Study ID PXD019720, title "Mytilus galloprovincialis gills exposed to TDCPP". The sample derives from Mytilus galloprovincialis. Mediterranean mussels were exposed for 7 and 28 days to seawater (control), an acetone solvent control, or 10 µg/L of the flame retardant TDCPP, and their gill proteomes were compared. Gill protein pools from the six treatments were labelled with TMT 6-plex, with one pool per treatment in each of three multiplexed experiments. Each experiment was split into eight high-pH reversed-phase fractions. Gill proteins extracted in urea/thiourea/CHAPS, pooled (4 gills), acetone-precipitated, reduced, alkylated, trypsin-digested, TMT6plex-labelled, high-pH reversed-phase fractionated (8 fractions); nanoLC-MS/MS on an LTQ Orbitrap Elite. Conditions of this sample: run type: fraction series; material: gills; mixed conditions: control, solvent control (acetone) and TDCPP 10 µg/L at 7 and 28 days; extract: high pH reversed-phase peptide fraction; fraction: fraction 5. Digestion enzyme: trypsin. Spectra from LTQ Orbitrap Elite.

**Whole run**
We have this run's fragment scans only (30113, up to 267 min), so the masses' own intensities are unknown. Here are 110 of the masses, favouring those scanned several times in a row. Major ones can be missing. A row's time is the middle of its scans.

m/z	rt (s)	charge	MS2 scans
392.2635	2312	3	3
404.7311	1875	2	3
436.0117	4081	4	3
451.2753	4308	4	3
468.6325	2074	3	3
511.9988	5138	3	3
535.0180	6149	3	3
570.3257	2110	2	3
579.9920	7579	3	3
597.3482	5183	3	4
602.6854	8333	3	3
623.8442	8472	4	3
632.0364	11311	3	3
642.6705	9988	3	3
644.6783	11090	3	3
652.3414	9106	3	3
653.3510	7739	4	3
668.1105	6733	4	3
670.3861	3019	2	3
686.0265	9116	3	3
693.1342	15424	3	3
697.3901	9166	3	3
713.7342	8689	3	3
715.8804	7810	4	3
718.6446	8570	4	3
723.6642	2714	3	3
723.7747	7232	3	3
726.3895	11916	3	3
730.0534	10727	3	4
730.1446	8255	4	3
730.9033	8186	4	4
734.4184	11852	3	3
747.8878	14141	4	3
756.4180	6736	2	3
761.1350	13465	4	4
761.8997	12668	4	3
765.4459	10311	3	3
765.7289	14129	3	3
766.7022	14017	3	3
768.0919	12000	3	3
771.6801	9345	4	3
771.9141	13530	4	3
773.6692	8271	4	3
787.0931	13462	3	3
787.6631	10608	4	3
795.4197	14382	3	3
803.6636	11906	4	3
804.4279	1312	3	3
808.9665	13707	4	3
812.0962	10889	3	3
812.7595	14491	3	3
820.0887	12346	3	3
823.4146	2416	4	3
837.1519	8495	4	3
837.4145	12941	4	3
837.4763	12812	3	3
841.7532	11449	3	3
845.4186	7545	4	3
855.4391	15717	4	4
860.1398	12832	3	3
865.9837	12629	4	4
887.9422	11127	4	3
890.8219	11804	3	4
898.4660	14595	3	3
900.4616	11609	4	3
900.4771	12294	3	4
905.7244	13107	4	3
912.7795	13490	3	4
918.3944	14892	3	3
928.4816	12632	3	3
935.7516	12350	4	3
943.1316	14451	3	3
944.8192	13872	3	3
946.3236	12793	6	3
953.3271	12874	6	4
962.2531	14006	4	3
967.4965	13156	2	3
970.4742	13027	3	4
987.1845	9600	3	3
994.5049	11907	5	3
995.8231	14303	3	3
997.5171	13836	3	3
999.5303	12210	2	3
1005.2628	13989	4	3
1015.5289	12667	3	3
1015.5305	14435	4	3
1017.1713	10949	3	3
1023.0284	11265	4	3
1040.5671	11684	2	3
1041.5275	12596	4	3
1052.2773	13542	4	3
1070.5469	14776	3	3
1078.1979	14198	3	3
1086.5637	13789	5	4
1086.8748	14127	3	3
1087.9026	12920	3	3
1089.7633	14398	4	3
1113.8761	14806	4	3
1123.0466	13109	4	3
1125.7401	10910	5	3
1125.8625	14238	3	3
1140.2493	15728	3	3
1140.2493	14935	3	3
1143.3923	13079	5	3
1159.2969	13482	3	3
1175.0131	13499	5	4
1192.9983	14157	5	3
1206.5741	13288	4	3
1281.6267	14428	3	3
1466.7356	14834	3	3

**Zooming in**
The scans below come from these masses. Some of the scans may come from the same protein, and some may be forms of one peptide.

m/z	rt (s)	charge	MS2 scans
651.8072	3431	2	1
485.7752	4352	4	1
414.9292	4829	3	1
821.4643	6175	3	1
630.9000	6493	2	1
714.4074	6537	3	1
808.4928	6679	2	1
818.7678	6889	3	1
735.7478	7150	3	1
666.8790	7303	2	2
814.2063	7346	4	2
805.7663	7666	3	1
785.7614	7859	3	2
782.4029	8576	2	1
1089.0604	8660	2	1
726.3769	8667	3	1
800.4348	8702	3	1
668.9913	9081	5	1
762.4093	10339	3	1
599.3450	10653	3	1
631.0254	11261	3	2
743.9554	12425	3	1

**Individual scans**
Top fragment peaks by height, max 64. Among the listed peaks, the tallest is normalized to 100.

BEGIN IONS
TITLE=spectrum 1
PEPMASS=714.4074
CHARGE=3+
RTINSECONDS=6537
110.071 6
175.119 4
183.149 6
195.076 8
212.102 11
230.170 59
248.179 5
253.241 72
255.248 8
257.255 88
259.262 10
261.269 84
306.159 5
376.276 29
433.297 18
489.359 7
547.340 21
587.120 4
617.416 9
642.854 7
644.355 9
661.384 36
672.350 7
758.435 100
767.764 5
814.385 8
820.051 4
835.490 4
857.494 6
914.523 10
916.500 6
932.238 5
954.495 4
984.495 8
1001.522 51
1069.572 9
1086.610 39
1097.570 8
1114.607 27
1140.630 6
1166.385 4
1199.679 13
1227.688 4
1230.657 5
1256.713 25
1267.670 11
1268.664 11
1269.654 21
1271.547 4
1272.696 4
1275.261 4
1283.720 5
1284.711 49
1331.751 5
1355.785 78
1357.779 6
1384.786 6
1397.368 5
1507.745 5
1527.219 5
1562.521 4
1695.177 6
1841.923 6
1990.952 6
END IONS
Annotation: 376.276 -> y1 +K(+229.16), 433.297 -> y2 +G, 547.340 -> y3 +N, 661.384 -> y4 +N, 758.435 -> y5 +P, 914.523 -> y7 +GV, 1001.522 -> b8, 1114.607 -> b9 +I, 1227.688 -> b10 +L, 1284.711 -> b11 +G, 642.854 -> b11^2, 644.355 -> y4-NH3, 814.385 -> b6-NH3, 984.495 -> b8-NH3, 1097.570 -> b9-NH3, 1086.610 -> a9, 1256.713 -> a11, 230.170 -> intact tag
Proposed sequence: (+229.16)-SRDEGGIGILGVPNNGK(+229.16) [99%]
Protein: Arachidonate 5-lipoxygenase (MGAL_10B037563, A0A8B6EVT8)

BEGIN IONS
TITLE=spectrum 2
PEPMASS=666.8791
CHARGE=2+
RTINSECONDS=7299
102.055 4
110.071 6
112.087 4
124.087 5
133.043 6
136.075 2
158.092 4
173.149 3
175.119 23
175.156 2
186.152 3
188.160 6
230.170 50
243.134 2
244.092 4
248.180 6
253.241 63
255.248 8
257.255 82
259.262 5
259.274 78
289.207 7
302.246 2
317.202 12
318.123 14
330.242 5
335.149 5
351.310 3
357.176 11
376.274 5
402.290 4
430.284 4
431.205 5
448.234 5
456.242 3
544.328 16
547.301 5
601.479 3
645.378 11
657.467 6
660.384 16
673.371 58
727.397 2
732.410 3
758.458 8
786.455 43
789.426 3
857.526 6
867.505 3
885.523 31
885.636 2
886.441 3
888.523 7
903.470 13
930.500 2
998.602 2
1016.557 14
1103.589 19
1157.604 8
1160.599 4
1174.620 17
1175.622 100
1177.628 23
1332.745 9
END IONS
Annotation: 175.119 -> y1 +R, 335.149 -> y2 +C(+57.02), 448.234 -> y3 +I, 547.301 -> y4 +V, 660.384 -> y5 +L, 789.426 -> y6 +E, 903.470 -> y7 +N, 1016.557 -> y8 +L, 317.202 -> b1 +(+229.16)-S, 430.284 -> b2 +L, 544.328 -> b3 +N, 673.371 -> b4 +E, 786.455 -> b5 +L, 885.523 -> b6 +V, 998.602 -> b7 +I, 158.092 -> y1-NH3, 318.123 -> y2-NH3, 431.205 -> y3-NH3, 886.441 -> y7-NH3, 867.505 -> b6-H2O, 289.207 -> a1, 402.290 -> a2, 645.378 -> a4, 758.458 -> a5, 857.526 -> a6, 1332.745 -> precursor, 357.176 -> internal LNE, 456.242 -> internal NELV, 102.055 -> Imm-E, 112.087 -> Imm-R-NH3, 133.043 -> Imm-C(cam), 230.170 -> intact tag
Proposed sequence: (+229.16)-SLNELVIC(+57.02)R [99%]
Protein: RHD domain-containing protein (MGAL_10B092256A, A0A8B6BWC1)

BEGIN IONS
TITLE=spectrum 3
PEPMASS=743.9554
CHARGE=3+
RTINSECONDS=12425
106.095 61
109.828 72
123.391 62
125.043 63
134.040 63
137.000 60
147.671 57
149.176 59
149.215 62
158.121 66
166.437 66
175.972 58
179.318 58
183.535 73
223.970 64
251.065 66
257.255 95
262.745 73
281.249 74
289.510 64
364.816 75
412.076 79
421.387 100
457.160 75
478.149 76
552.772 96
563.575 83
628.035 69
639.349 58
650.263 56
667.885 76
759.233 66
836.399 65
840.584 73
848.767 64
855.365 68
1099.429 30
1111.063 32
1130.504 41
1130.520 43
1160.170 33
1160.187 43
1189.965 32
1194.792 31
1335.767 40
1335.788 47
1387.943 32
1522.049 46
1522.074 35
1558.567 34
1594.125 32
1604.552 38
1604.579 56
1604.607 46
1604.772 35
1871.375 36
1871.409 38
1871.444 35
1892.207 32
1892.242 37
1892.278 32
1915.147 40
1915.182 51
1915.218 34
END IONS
Annotation: no ion series assigned
Proposed sequence: unassigned

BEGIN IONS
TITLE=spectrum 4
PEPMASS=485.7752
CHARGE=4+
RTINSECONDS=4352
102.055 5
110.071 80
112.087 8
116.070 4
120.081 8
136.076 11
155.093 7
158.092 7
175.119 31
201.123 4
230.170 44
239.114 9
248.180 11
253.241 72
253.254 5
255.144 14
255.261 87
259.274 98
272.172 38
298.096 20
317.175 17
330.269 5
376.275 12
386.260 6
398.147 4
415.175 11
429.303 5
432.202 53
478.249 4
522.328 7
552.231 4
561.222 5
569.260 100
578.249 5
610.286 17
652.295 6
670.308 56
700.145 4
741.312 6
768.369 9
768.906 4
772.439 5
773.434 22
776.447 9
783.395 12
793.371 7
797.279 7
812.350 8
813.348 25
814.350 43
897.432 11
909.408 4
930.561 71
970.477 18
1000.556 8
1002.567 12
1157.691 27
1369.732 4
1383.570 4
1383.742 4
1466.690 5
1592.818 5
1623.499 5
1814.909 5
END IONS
Annotation: 175.119 -> y1 +R, 272.172 -> y2 +P, 432.202 -> y3 +C(+57.02), 569.260 -> y4 +H, 670.308 -> y5 +T, 783.395 -> y6 +L, 897.432 -> y7 +N, 930.561 -> b4, 522.328 -> b5^2 +I, 1157.691 -> b6 +N, 158.092 -> y1-NH3, 255.144 -> y2-NH3, 415.175 -> y3-NH3, 552.231 -> y4-NH3, 652.295 -> y5-H2O, 239.114 -> internal TH, 298.096 -> internal HC(+57.02), 102.055 -> Imm-E, 110.071 -> Imm-H, 112.087 -> Imm-R-NH3, 230.170 -> intact tag
Proposed sequence: (+229.16)-K(+229.16)VEDINLTHC(+57.02)PR [99%]
Protein: NF-kappa-B essential modulator NEMO CC2-LZ domain-containing protein (MGAL_10B023700, A0A8B6EDB2)

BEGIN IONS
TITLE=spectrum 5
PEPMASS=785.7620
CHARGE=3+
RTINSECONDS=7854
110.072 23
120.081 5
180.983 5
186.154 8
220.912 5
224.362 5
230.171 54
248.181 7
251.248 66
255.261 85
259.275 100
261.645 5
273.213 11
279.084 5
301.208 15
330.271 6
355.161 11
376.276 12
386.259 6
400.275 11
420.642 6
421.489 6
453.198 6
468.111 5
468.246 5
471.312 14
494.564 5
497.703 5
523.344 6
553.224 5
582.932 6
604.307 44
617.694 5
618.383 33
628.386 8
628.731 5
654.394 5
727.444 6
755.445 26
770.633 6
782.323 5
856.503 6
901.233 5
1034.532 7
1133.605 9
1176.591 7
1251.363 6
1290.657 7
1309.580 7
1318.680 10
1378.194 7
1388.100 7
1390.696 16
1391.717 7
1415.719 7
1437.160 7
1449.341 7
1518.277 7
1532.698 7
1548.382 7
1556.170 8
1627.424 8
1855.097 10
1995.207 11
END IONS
Annotation: no ion series assigned
Proposed sequence: unidentified

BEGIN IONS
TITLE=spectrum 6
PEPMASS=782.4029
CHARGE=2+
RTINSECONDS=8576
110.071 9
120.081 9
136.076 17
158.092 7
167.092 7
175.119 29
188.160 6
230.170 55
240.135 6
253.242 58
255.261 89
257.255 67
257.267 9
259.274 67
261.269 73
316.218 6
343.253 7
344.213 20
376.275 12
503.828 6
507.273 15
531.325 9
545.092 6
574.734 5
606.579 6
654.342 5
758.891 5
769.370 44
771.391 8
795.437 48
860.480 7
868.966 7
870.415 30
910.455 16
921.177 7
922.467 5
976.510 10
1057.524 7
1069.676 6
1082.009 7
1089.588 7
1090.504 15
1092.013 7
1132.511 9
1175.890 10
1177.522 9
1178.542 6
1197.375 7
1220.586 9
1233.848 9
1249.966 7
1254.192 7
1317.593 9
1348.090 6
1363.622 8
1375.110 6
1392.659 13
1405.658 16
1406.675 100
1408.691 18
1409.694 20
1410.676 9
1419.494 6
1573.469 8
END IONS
Annotation: 175.119 -> y1 +R, 531.325 -> y5, 795.437 -> y7 +TY, 910.455 -> y8 +D, 1057.524 -> y9 +F, 1220.586 -> y10 +Y, 344.213 -> b1 +(+229.16)-N, 507.273 -> b2 +Y, 654.342 -> b3 +F, 769.370 -> b4 +D, 870.415 -> b5 +T, 1090.504 -> b7 +YG, 1177.522 -> b8 +S, 158.092 -> y1-NH3, 316.218 -> a1, 120.081 -> Imm-F, 136.076 -> Imm-Y, 230.170 -> intact tag
Proposed sequence: (+229.16)-NYFDTYGSLVR [99%]
Protein: Uncharacterized protein (MGAL_10B024464, A0A8B6FXR2)

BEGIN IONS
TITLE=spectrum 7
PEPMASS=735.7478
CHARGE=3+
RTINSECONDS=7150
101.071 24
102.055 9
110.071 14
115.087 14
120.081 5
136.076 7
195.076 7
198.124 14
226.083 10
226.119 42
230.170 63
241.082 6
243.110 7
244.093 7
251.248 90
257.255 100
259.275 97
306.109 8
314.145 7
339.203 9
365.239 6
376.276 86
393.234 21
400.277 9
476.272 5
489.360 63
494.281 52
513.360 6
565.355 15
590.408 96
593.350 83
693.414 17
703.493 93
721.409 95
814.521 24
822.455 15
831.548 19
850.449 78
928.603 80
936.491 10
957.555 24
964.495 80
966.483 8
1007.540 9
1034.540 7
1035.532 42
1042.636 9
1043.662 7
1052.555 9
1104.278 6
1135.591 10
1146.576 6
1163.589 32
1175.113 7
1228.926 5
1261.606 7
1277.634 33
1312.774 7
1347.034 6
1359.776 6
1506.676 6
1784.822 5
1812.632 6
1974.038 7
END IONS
Annotation: 376.276 -> y1 +K(+229.16), 489.360 -> y2 +I, 590.408 -> y3 +T, 703.493 -> y4 +L, 831.548 -> y5 +Q, 928.603 -> y6 +P, 393.234 -> b1 +(+229.16)-Y, 494.281 -> b2 +T, 593.350 -> b3 +V, 721.409 -> b4 +Q, 850.449 -> b5 +E, 964.495 -> b6 +N, 1035.532 -> b7 +A, 1163.589 -> b8 +Q, 1277.634 -> b9 +N, 814.521 -> y5-NH3, 476.272 -> b2-H2O, 365.239 -> a1, 565.355 -> a3, 693.414 -> a4, 822.455 -> a5, 1007.540 -> a7, 1135.591 -> a8, 198.124 -> internal PQ-CO, 226.083 -> internal EN-H2O, 226.119 -> internal PQ, 243.110 -> internal QN, 244.093 -> internal EN, 314.145 -> internal NAQ, 339.203 -> internal PQL, 101.071 -> Imm-Q, 102.055 -> Imm-E, 136.076 -> Imm-Y, 230.170 -> intact tag
Proposed sequence: (+229.16)-YTVQENAQNPQLTIK(+229.16) [99%]
Protein: Hemicentin (MGAL_10B052986, A0A8B6GHQ6)

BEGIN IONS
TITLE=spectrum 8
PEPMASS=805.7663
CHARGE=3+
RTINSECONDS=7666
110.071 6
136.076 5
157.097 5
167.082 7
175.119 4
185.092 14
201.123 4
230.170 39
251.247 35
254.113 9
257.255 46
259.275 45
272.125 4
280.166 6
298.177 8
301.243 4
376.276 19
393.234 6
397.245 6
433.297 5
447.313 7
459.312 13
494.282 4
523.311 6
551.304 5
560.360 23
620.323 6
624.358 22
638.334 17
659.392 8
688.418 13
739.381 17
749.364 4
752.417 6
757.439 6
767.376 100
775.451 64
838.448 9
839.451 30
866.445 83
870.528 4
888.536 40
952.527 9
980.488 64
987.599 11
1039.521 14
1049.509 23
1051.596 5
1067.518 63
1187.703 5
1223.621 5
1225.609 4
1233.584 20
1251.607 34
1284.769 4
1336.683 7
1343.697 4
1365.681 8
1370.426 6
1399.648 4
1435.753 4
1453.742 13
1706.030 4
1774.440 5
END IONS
Annotation: 376.276 -> y1 +K(+229.16), 523.311 -> y2 +M(+15.99), 624.358 -> y3 +T, 752.417 -> y4 +Q, 839.451 -> y5 +S, 952.527 -> y6 +I, 1051.596 -> y7 +V, 393.234 -> b1 +(+229.16)-Y, 494.282 -> b2 +T, 551.304 -> b3 +G, 638.334 -> b4 +S, 767.376 -> b5 +E, 866.445 -> b6 +V, 980.488 -> b7 +N, 1067.518 -> b8 +S, 1251.607 -> b10 +PS, 459.312 -> y2-CH4SO, 560.360 -> y3-CH4SO, 688.418 -> y4-CH4SO, 775.451 -> y5-CH4SO, 888.536 -> y6-CH4SO, 987.599 -> y7-CH4SO, 1284.769 -> y10-CH4SO, 620.323 -> b4-H2O, 749.364 -> b5-H2O, 1049.509 -> b8-H2O, 1233.584 -> b10-H2O, 739.381 -> a5, 838.448 -> a6, 1039.521 -> a8, 157.097 -> internal SP-CO, 167.082 -> internal SP-H2O, 185.092 -> internal SP, 201.123 -> internal SL, 254.113 -> internal SPS-H2O, 272.125 -> internal SPS, 280.166 -> internal PSL-H2O, 298.177 -> internal PSL, 397.245 -> internal PSLV, 136.076 -> Imm-Y, 230.170 -> intact tag
Proposed sequence: (+229.16)-YTGSEVNSPSLVISQTM(+15.99)K(+229.16) [99%]
Protein: Hemicentin (MGAL_10B052986, A0A8B6GHQ6)

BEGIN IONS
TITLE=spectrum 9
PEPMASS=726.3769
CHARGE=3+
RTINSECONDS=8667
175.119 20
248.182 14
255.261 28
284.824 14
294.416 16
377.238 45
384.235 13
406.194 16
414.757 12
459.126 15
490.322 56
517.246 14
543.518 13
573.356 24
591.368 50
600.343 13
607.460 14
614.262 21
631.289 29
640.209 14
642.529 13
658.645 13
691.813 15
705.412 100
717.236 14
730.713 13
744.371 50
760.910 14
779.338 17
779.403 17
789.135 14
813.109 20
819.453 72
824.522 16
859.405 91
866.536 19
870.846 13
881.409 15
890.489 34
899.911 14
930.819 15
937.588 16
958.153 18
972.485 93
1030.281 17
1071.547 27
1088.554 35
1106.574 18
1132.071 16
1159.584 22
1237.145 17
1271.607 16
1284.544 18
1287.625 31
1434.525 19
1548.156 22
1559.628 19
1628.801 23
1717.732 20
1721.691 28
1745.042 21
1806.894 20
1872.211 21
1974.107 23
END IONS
Annotation: 175.119 -> y1 +R, 517.246 -> y4 +NNN, 631.289 -> y5 +N, 744.371 -> y6 +I, 859.405 -> y7 +D, 972.485 -> y8 +I, 1071.547 -> y9 +V, 1287.625 -> y11 +ES, 377.238 -> b1 +(+229.16)-F, 490.322 -> b2 +I, 591.368 -> b3 +T, 705.412 -> b4 +N, 819.453 -> b5 +N, 890.489 -> b6 +A, 1106.574 -> b8 +ES, 614.262 -> y5-NH3, 573.356 -> b3-H2O, 1088.554 -> b8-H2O
Proposed sequence: (+229.16)-FITNNAESVIDINNNNR [99%]
Protein: Hemicentin (MGAL_10B052986, A0A8B6GHQ6)

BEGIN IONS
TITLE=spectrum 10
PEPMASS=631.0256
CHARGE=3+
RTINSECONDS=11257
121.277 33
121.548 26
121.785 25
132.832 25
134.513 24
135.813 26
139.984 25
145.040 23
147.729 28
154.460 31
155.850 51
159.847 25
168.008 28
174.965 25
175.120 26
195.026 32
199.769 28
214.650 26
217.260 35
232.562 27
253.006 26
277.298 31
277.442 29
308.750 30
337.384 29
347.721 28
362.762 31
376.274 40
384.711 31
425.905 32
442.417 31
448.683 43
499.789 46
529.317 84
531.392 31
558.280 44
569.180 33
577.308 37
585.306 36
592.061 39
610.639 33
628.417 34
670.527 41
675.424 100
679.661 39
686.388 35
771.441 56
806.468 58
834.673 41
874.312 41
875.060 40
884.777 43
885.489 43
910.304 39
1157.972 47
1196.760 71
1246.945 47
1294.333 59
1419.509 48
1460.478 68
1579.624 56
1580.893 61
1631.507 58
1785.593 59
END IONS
Annotation: 376.274 -> y1 +K(+229.16), 675.424 -> y4 +GLE, 806.468 -> y5 +M, 529.317 -> b3 +(+229.16)-LAD, 771.441 -> b5 +LE, 885.489 -> b6 +N
Proposed sequence: (+229.16)-LADLENLSMGLEK(+229.16) [99%]
Protein: Dynein heavy chain, axonemal (MGAL_10B085379, A0A8B6GIW3)

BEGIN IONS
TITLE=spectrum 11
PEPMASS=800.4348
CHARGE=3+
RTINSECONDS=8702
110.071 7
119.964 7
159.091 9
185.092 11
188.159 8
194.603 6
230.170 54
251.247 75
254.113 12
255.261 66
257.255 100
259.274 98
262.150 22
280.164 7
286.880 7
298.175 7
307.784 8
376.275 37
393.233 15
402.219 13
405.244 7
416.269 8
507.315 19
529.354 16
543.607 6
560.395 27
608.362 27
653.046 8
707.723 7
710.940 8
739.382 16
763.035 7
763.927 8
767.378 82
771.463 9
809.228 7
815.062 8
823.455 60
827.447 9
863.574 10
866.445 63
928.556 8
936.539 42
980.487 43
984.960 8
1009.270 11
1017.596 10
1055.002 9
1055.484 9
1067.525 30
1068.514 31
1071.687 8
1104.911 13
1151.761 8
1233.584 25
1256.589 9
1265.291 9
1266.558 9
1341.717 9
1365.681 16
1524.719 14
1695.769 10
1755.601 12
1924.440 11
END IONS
Against scan 8, the neutral mass is about 15.99 Da lighter. The peaks in common include scan 8's b1, b5, b6, b7, b8 and y1. Moved by the same mass: scan 8's y2 to 507.315, y3 to 608.362, y5 to 823.455, y6 to 936.539.
Annotation: 376.275 -> y1 +K(+229.16), 507.315 -> y2 +M, 608.362 -> y3 +T, 823.455 -> y5 +SQ, 936.539 -> y6 +I, 393.233 -> b1 +(+229.16)-Y, 767.378 -> b5, 866.445 -> b6 +V, 980.487 -> b7 +N, 1067.525 -> b8 +S, 1017.596 -> y7-H2O, 1233.584 -> b10-H2O, 739.382 -> a5, 280.164 -> internal PSL-H2O, 298.175 -> internal PSL, 230.170 -> intact tag
Proposed sequence: (+229.16)-YTGSEVNSPSLVISQTMK(+229.16) [99%]
Protein: Hemicentin (MGAL_10B052986, A0A8B6GHQ6)

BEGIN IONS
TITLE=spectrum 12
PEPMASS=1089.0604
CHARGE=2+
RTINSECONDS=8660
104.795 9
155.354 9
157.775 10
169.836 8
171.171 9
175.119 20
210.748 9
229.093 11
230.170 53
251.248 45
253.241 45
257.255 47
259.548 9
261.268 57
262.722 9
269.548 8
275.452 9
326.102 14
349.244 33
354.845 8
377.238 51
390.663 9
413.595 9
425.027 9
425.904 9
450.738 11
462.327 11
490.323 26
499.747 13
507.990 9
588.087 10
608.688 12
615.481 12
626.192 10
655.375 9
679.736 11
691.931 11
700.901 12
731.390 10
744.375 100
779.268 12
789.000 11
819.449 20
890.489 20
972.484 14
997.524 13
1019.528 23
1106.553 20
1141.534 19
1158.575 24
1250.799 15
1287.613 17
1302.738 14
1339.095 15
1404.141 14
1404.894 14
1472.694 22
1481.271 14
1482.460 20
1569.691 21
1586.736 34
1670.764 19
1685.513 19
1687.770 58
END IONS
The same neutral mass as scan 9, in a different charge state and at about the same time. Recurring here: scan 9's b2, b5, b6, b8, y1, y6, y8 and y11.
Annotation: 175.119 -> y1 +R, 744.375 -> y6, 972.484 -> y8 +ID, 1158.575 -> y10 +SV, 1287.613 -> y11 +E, 1472.694 -> y13 +NA, 1586.736 -> y14 +N, 1687.770 -> y15 +T, 377.238 -> b1 +(+229.16)-F, 490.323 -> b2 +I, 819.449 -> b5 +TNN, 890.489 -> b6 +A, 1019.528 -> b7 +E, 1106.553 -> b8 +S, 1141.534 -> y10-NH3, 1569.691 -> y14-NH3, 1670.764 -> y15-NH3, 349.244 -> a1, 462.327 -> a2, 229.093 -> internal NN, 230.170 -> intact tag
Proposed sequence: (+229.16)-FITNNAESVIDINNNNR [99%]
Protein: Hemicentin (MGAL_10B052986, A0A8B6GHQ6)

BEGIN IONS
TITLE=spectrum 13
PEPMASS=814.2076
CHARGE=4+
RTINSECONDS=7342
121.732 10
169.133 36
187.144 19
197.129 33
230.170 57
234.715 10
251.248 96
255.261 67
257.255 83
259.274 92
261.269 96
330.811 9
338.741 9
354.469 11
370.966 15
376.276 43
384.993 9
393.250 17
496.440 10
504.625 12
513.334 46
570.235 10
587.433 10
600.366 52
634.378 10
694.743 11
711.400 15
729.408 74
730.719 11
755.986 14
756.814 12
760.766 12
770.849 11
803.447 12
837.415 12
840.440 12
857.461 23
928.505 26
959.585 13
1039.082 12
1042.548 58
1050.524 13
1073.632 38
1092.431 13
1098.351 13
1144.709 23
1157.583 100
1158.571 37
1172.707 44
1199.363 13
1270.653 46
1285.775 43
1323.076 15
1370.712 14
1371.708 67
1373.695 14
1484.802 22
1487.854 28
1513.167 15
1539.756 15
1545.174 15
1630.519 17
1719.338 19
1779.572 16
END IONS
Annotation: 376.276 -> y1 +K(+229.16), 513.334 -> y2 +H, 600.366 -> y3 +S, 729.408 -> y4 +E, 857.461 -> y5 +Q, 928.505 -> y6 +A, 1042.548 -> y7 +N, 1157.583 -> y8 +N(+0.98), 1270.653 -> y9 +I, 1371.708 -> y10 +T, 1484.802 -> y11 +L, 587.433 -> b1 +(+229.16)-K(+229.16), 959.585 -> b5, 1073.632 -> b6 +N, 1172.707 -> b7 +V, 1285.775 -> b8 +I, 711.400 -> y4-H2O, 840.440 -> y5-NH3, 1144.709 -> a7, 169.133 -> internal PV-CO, 197.129 -> internal PV, 230.170 -> intact tag
Proposed sequence: (+229.16)-K(+229.16)LGSDNVISNSPVLTIN(+0.98)NAQESHK(+229.16) [90%]
Protein: Hemicentin (MGAL_10B052986, A0A8B6GHQ6)

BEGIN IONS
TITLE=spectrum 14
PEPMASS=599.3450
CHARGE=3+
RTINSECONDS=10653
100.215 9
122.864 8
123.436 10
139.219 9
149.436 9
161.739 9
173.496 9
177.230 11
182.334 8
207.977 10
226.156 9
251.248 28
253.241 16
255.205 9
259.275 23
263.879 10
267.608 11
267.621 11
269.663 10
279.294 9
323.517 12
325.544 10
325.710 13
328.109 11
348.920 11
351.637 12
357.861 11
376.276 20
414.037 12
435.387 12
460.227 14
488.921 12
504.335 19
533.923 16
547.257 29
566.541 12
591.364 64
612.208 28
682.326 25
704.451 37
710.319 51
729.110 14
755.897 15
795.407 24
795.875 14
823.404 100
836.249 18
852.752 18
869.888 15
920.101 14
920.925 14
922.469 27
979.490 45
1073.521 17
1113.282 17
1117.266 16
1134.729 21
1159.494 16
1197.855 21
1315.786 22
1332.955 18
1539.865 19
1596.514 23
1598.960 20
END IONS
Annotation: 376.276 -> y1 +K(+229.16), 504.335 -> y2 +Q, 591.364 -> y3 +S, 704.451 -> y4 +L, 460.227 -> b2 +(+229.16)-DD, 547.257 -> b3 +S, 710.319 -> b4 +Y, 823.404 -> b5 +L, 922.469 -> b6 +V, 979.490 -> b7 +G, 682.326 -> a4, 795.407 -> a5
Proposed sequence: (+229.16)-DDSYLVGILSQK(+229.16) [99%]
Protein: Cytochrome b5 heme-binding domain-containing protein (MGAL_10B077326, A0A8B6BJL7)

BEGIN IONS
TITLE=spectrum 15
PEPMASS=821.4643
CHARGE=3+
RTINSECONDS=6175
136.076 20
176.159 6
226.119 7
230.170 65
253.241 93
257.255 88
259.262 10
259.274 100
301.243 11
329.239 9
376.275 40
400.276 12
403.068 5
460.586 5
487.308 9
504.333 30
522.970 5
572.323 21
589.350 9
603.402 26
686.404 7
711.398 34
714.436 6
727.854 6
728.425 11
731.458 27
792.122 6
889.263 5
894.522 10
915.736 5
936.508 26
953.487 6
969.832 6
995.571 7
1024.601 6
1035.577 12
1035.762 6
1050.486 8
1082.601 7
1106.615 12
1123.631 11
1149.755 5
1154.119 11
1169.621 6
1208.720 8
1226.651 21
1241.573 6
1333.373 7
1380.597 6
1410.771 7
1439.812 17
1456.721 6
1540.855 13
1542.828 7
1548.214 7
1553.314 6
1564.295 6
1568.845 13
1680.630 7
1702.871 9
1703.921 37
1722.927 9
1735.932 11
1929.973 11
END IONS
Annotation: 376.275 -> y1 +K(+229.16), 504.333 -> y2 +Q, 603.402 -> y3 +V, 731.458 -> y4 +Q, 894.522 -> y5 +Y, 995.571 -> y6 +T, 1082.601 -> y7 +S, 1169.621 -> y8 +S, 1226.651 -> y9 +G, 1410.771 -> y11 +AI, 329.239 -> b1 +(+229.16)-V, 400.276 -> b2 +A, 572.323 -> b4 +GD, 728.425 -> b5 +R, 1123.631 -> b9, 1568.845 -> b14, 487.308 -> y2-NH3, 714.436 -> y4-NH3, 711.398 -> b5-NH3, 936.508 -> b7-NH3, 1035.577 -> b8-NH3, 1106.615 -> b9-NH3, 301.243 -> a1, 1540.855 -> a14, 136.076 -> Imm-Y, 230.170 -> intact tag
Proposed sequence: (+229.16)-VAGDRPQVAIGSSTYQVQK(+229.16) [99%]
Protein: Hemicentin (MGAL_10B052986, A0A8B6GHQ6)

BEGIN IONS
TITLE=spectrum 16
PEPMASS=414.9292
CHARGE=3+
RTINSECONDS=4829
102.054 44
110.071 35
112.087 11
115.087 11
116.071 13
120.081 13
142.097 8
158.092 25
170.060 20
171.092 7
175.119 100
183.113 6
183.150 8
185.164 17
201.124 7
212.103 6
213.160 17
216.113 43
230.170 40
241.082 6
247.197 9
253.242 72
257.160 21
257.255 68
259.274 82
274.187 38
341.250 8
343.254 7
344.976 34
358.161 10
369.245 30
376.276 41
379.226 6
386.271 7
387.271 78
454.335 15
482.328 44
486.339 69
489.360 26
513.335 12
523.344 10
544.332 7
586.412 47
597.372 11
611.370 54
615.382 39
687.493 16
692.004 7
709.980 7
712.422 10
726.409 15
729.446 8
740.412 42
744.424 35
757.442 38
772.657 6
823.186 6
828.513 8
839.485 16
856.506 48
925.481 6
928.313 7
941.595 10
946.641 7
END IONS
Annotation: 175.119 -> y1 +R, 274.187 -> y2 +V, 387.271 -> y3 +L, 486.339 -> y4 +V, 615.382 -> y5 +E, 744.424 -> y6 +E, 386.271 -> b1 +(+229.16)-R, 757.442 -> b4 +IEE, 379.226 -> b4^2, 856.506 -> b5 +V, 158.092 -> y1-NH3, 257.160 -> y2-NH3, 597.372 -> y5-H2O, 726.409 -> y6-H2O, 482.328 -> b2-NH3, 611.370 -> b3-NH3, 740.412 -> b4-NH3, 839.485 -> b5-NH3, 729.446 -> a4, 828.513 -> a5, 185.164 -> internal VL-CO, 213.160 -> internal VL, 358.161 -> internal EEV, 102.054 -> Imm-E, 112.087 -> Imm-R-NH3, 230.170 -> intact tag
Proposed sequence: (+229.16)-RIEEVLVR [99%]
Protein: Dynein heavy chain, axonemal (MGAL_10B085379, A0A8B6GIW3)

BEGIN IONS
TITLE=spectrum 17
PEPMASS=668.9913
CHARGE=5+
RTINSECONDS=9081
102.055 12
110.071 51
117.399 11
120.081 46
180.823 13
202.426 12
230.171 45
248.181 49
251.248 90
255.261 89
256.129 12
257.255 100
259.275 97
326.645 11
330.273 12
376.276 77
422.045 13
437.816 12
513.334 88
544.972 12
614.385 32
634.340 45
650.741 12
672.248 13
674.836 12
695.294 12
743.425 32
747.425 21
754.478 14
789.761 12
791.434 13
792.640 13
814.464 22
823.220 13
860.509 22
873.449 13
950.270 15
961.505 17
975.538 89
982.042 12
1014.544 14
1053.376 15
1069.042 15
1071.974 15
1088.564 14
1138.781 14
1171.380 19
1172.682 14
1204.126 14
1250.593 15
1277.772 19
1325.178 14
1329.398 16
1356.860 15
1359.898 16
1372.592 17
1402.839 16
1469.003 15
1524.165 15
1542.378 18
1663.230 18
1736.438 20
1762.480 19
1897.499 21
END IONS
Annotation: 376.276 -> y1 +K(+229.16), 513.334 -> y2 +H, 614.385 -> y3 +T, 743.425 -> y4 +E, 814.464 -> y5 +A, 1014.544 -> y7 +EA, 634.340 -> b4, 747.425 -> b5 +I, 860.509 -> b6 +L, 975.538 -> b7 +N(+0.98), 102.055 -> Imm-E, 110.071 -> Imm-H, 120.081 -> Imm-F, 230.171 -> intact tag
Proposed sequence: (+229.16)-GEAFILN(+0.98)GK(+229.16)K(+229.16)PGEAIIEAAETHK(+229.16) [90%]
Protein: UspA domain-containing protein (MGAL_10B067044, A0A8B6GA85)

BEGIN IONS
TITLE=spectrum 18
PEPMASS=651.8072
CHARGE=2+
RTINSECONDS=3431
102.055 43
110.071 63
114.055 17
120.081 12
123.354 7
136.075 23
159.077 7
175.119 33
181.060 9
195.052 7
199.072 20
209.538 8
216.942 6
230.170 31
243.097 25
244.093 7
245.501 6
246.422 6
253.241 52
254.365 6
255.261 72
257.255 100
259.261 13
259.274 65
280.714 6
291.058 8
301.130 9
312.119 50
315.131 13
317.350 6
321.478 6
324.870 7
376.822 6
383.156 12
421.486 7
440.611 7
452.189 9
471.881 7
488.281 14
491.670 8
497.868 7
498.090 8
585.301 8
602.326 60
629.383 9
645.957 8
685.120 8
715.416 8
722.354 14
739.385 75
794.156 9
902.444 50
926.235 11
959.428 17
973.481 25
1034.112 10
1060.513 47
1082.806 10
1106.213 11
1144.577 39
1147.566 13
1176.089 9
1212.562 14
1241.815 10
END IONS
Annotation: 175.119 -> y1 +R, 488.281 -> y4 +EAL, 602.326 -> y5 +N, 739.385 -> y6 +H, 902.444 -> y7 +Y, 973.481 -> y8 +A, 1060.513 -> y9 +S, 114.055 -> b1 +(+42.01)-A, 243.097 -> b2 +E, 585.301 -> y5-NH3, 722.354 -> y6-NH3, 312.119 -> b3-H2O, 383.156 -> b4-H2O, 315.131 -> internal NEA, 452.189 -> internal HNEA, 102.055 -> Imm-E, 110.071 -> Imm-H, 136.075 -> Imm-Y
Proposed sequence: (+42.01)-AESAYHNEALR [99%]
Protein: Uncharacterized protein (MGAL_10B055846, A0A8B6FNK9)

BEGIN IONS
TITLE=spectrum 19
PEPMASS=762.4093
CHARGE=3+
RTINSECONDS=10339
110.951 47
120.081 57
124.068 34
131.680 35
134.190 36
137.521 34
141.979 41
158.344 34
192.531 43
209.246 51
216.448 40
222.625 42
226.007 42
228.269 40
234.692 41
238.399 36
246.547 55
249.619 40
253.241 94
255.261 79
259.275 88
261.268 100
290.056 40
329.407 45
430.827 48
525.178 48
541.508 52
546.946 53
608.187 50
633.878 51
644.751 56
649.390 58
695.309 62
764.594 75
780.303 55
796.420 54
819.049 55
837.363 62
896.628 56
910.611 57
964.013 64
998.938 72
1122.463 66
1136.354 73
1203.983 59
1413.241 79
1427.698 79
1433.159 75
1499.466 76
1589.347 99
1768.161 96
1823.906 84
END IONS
Annotation: no ion series assigned
Proposed sequence: unidentified

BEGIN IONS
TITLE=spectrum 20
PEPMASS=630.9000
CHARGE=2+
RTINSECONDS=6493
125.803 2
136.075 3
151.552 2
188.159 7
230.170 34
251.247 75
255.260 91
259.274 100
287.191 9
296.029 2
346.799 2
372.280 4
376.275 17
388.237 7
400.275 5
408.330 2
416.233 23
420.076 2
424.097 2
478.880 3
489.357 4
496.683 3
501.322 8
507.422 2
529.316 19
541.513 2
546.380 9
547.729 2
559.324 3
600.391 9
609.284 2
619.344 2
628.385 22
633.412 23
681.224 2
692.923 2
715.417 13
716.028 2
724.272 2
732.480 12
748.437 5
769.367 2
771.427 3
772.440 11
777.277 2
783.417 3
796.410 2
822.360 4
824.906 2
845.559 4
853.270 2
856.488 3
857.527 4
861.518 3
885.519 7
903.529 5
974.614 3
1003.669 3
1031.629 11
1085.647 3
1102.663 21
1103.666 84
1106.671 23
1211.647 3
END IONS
Annotation: 376.275 -> y1 +K(+229.16), 489.357 -> y2 +L, 546.380 -> y3 +G, 633.412 -> y4 +S, 732.480 -> y5 +V, 845.559 -> y6 +L, 974.614 -> y7 +E, 287.191 -> b1 +(+229.16)-G, 416.233 -> b2 +E, 529.316 -> b3 +L, 628.385 -> b4 +V, 715.417 -> b5 +S, 772.440 -> b6 +G, 885.519 -> b7 +L, 388.237 -> a2, 501.322 -> a3, 600.391 -> a4, 857.527 -> a7, 230.170 -> intact tag
Proposed sequence: (+229.16)-GELVSGLK(+229.16) [99%]
Protein: Rho GDP-dissociation inhibitor 3 (MGAL_10B057277, A0A8B6CIZ4)

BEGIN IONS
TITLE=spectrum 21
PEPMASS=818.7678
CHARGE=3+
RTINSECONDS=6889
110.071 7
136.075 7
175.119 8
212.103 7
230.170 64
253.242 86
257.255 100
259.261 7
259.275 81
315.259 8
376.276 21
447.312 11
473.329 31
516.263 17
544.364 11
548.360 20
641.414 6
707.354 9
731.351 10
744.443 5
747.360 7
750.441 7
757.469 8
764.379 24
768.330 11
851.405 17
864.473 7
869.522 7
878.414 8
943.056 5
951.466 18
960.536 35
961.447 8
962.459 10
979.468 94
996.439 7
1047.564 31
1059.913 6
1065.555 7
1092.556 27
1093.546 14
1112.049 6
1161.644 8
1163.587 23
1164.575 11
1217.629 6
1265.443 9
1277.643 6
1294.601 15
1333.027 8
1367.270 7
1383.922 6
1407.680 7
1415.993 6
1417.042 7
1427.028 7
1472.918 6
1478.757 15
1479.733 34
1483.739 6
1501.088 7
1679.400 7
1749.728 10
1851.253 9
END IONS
Annotation: 376.276 -> y1 +K(+229.16), 447.312 -> y2 +A, 548.360 -> y3 +T, 960.536 -> y7, 1047.564 -> y8 +S, 707.354 -> b4, 764.379 -> b5 +G, 851.405 -> b6 +S, 979.468 -> b7 +Q, 1092.556 -> b8 +I, 747.360 -> b5-NH3, 961.447 -> b7-H2O, 230.170 -> intact tag
Proposed sequence: (+229.16)-FENSGSQITTISPNSNTAK(+229.16) [99%]
Protein: Hemicentin (MGAL_10B052986, A0A8B6GHQ6)

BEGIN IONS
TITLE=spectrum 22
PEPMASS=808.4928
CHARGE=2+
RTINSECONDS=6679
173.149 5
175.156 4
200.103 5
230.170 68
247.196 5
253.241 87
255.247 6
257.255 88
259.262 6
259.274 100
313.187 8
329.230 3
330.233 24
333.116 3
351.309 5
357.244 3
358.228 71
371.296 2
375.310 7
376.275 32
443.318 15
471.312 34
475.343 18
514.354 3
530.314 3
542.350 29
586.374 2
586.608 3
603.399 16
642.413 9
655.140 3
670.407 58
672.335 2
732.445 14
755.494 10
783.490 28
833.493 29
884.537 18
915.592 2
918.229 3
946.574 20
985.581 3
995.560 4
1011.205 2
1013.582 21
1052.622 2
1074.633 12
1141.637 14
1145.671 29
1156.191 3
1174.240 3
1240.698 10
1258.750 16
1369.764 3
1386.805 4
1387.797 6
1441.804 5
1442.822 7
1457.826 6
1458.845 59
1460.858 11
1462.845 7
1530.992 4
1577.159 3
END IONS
Annotation: 376.275 -> y1 +K(+229.16), 475.343 -> y2 +V, 603.399 -> y3 +Q, 732.445 -> y4 +E, 833.493 -> y5 +T, 946.574 -> y6 +I, 1074.633 -> y7 +Q, 1145.671 -> y8 +A, 1258.750 -> y9 +I, 358.228 -> b1 +(+229.16)-Q, 471.312 -> b2 +I, 542.350 -> b3 +A, 670.407 -> b4 +Q, 783.490 -> b5 +I, 884.537 -> b6 +T, 1013.582 -> b7 +E, 1141.637 -> b8 +Q, 1240.698 -> b9 +V, 586.374 -> y3-NH3, 330.233 -> a1, 443.318 -> a2, 514.354 -> a3, 642.413 -> a4, 755.494 -> a5, 985.581 -> a7, 200.103 -> internal AQ, 313.187 -> internal IAQ, 230.170 -> intact tag
Proposed sequence: (+229.16)-QIAQITEQVK(+229.16) [99%]
Protein: UspA domain-containing protein (MGAL_10B067044, A0A8B6GA85)

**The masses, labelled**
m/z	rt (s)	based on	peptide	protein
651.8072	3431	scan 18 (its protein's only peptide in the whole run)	(+42.01)-AESAYHNEALR	Uncharacterized protein (A0A8B6FNK9) (rests on one peptide)
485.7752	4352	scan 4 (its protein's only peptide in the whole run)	(+229.16)-K(+229.16)VEDINLTHC(+57.02)PR	NF-kappa-B essential modulator NEMO CC2-LZ domain-containing protein (A0A8B6EDB2) (rests on one peptide)
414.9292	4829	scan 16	(+229.16)-RIEEVLVR	Dynein heavy chain, axonemal (A0A8B6GIW3)
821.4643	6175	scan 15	(+229.16)-VAGDRPQVAIGSSTYQVQK(+229.16)	Hemicentin (A0A8B6GHQ6)
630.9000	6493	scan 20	(+229.16)-GELVSGLK(+229.16)	Rho GDP-dissociation inhibitor 3 (A0A8B6CIZ4)
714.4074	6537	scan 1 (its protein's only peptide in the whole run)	(+229.16)-SRDEGGIGILGVPNNGK(+229.16)	Arachidonate 5-lipoxygenase (A0A8B6EVT8) (rests on one peptide)
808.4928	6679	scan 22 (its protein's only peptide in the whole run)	(+229.16)-QIAQITEQVK(+229.16)	UspA domain-containing protein (A0A8B6GA85) (rests on one peptide)
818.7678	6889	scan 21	(+229.16)-FENSGSQITTISPNSNTAK(+229.16)	Hemicentin (A0A8B6GHQ6)
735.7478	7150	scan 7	(+229.16)-YTVQENAQNPQLTIK(+229.16)	Hemicentin (A0A8B6GHQ6)
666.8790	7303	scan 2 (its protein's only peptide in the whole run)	(+229.16)-SLNELVIC(+57.02)R	RHD domain-containing protein (A0A8B6BWC1) (rests on one peptide)
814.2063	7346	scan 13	(+229.16)-K(+229.16)LGSDNVISNSPVLTIN(+0.98)NAQESHK(+229.16)	Hemicentin (A0A8B6GHQ6)
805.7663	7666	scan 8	(+229.16)-YTGSEVNSPSLVISQTM(+15.99)K(+229.16)	Hemicentin (A0A8B6GHQ6)
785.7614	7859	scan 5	no label	-
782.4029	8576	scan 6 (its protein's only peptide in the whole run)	(+229.16)-NYFDTYGSLVR	Uncharacterized protein (A0A8B6FXR2) (rests on one peptide)
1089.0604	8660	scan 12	(+229.16)-FITNNAESVIDINNNNR	Hemicentin (A0A8B6GHQ6)
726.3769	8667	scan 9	(+229.16)-FITNNAESVIDINNNNR	Hemicentin (A0A8B6GHQ6)
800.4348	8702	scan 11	(+229.16)-YTGSEVNSPSLVISQTMK(+229.16)	Hemicentin (A0A8B6GHQ6)
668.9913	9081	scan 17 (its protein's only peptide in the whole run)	(+229.16)-GEAFILN(+0.98)GK(+229.16)K(+229.16)PGEAIIEAAETHK(+229.16)	UspA domain-containing protein (A0A8B6GA85) (rests on one peptide)
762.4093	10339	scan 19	no label	-
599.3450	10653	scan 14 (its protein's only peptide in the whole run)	(+229.16)-DDSYLVGILSQK(+229.16)	Cytochrome b5 heme-binding domain-containing protein (A0A8B6BJL7) (rests on one peptide)
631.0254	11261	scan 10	(+229.16)-LADLENLSMGLEK(+229.16)	Dynein heavy chain, axonemal (A0A8B6GIW3)
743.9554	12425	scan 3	no label	-

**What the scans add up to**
- Scans 7, 8, 9, 11, 12, 13, 15 and 21: 6 peptides of Hemicentin (MGAL_10B052986, A0A8B6GHQ6). These scans cover residues 910-924, 1307-1325, 2086-2104, 2950-2967, 3438-3454 and 3539-3562 of its 4073 residues.
- Scans 10 and 16: 2 peptides of Dynein heavy chain, axonemal (MGAL_10B085379, A0A8B6GIW3). These scans cover residues 422-429 and 1417-1429 of its 1549 residues.
- Scans 17 and 22: 2 peptides of UspA domain-containing protein (MGAL_10B067044, A0A8B6GA85). These scans cover residues 59-68 and 99-121 of its 160 residues.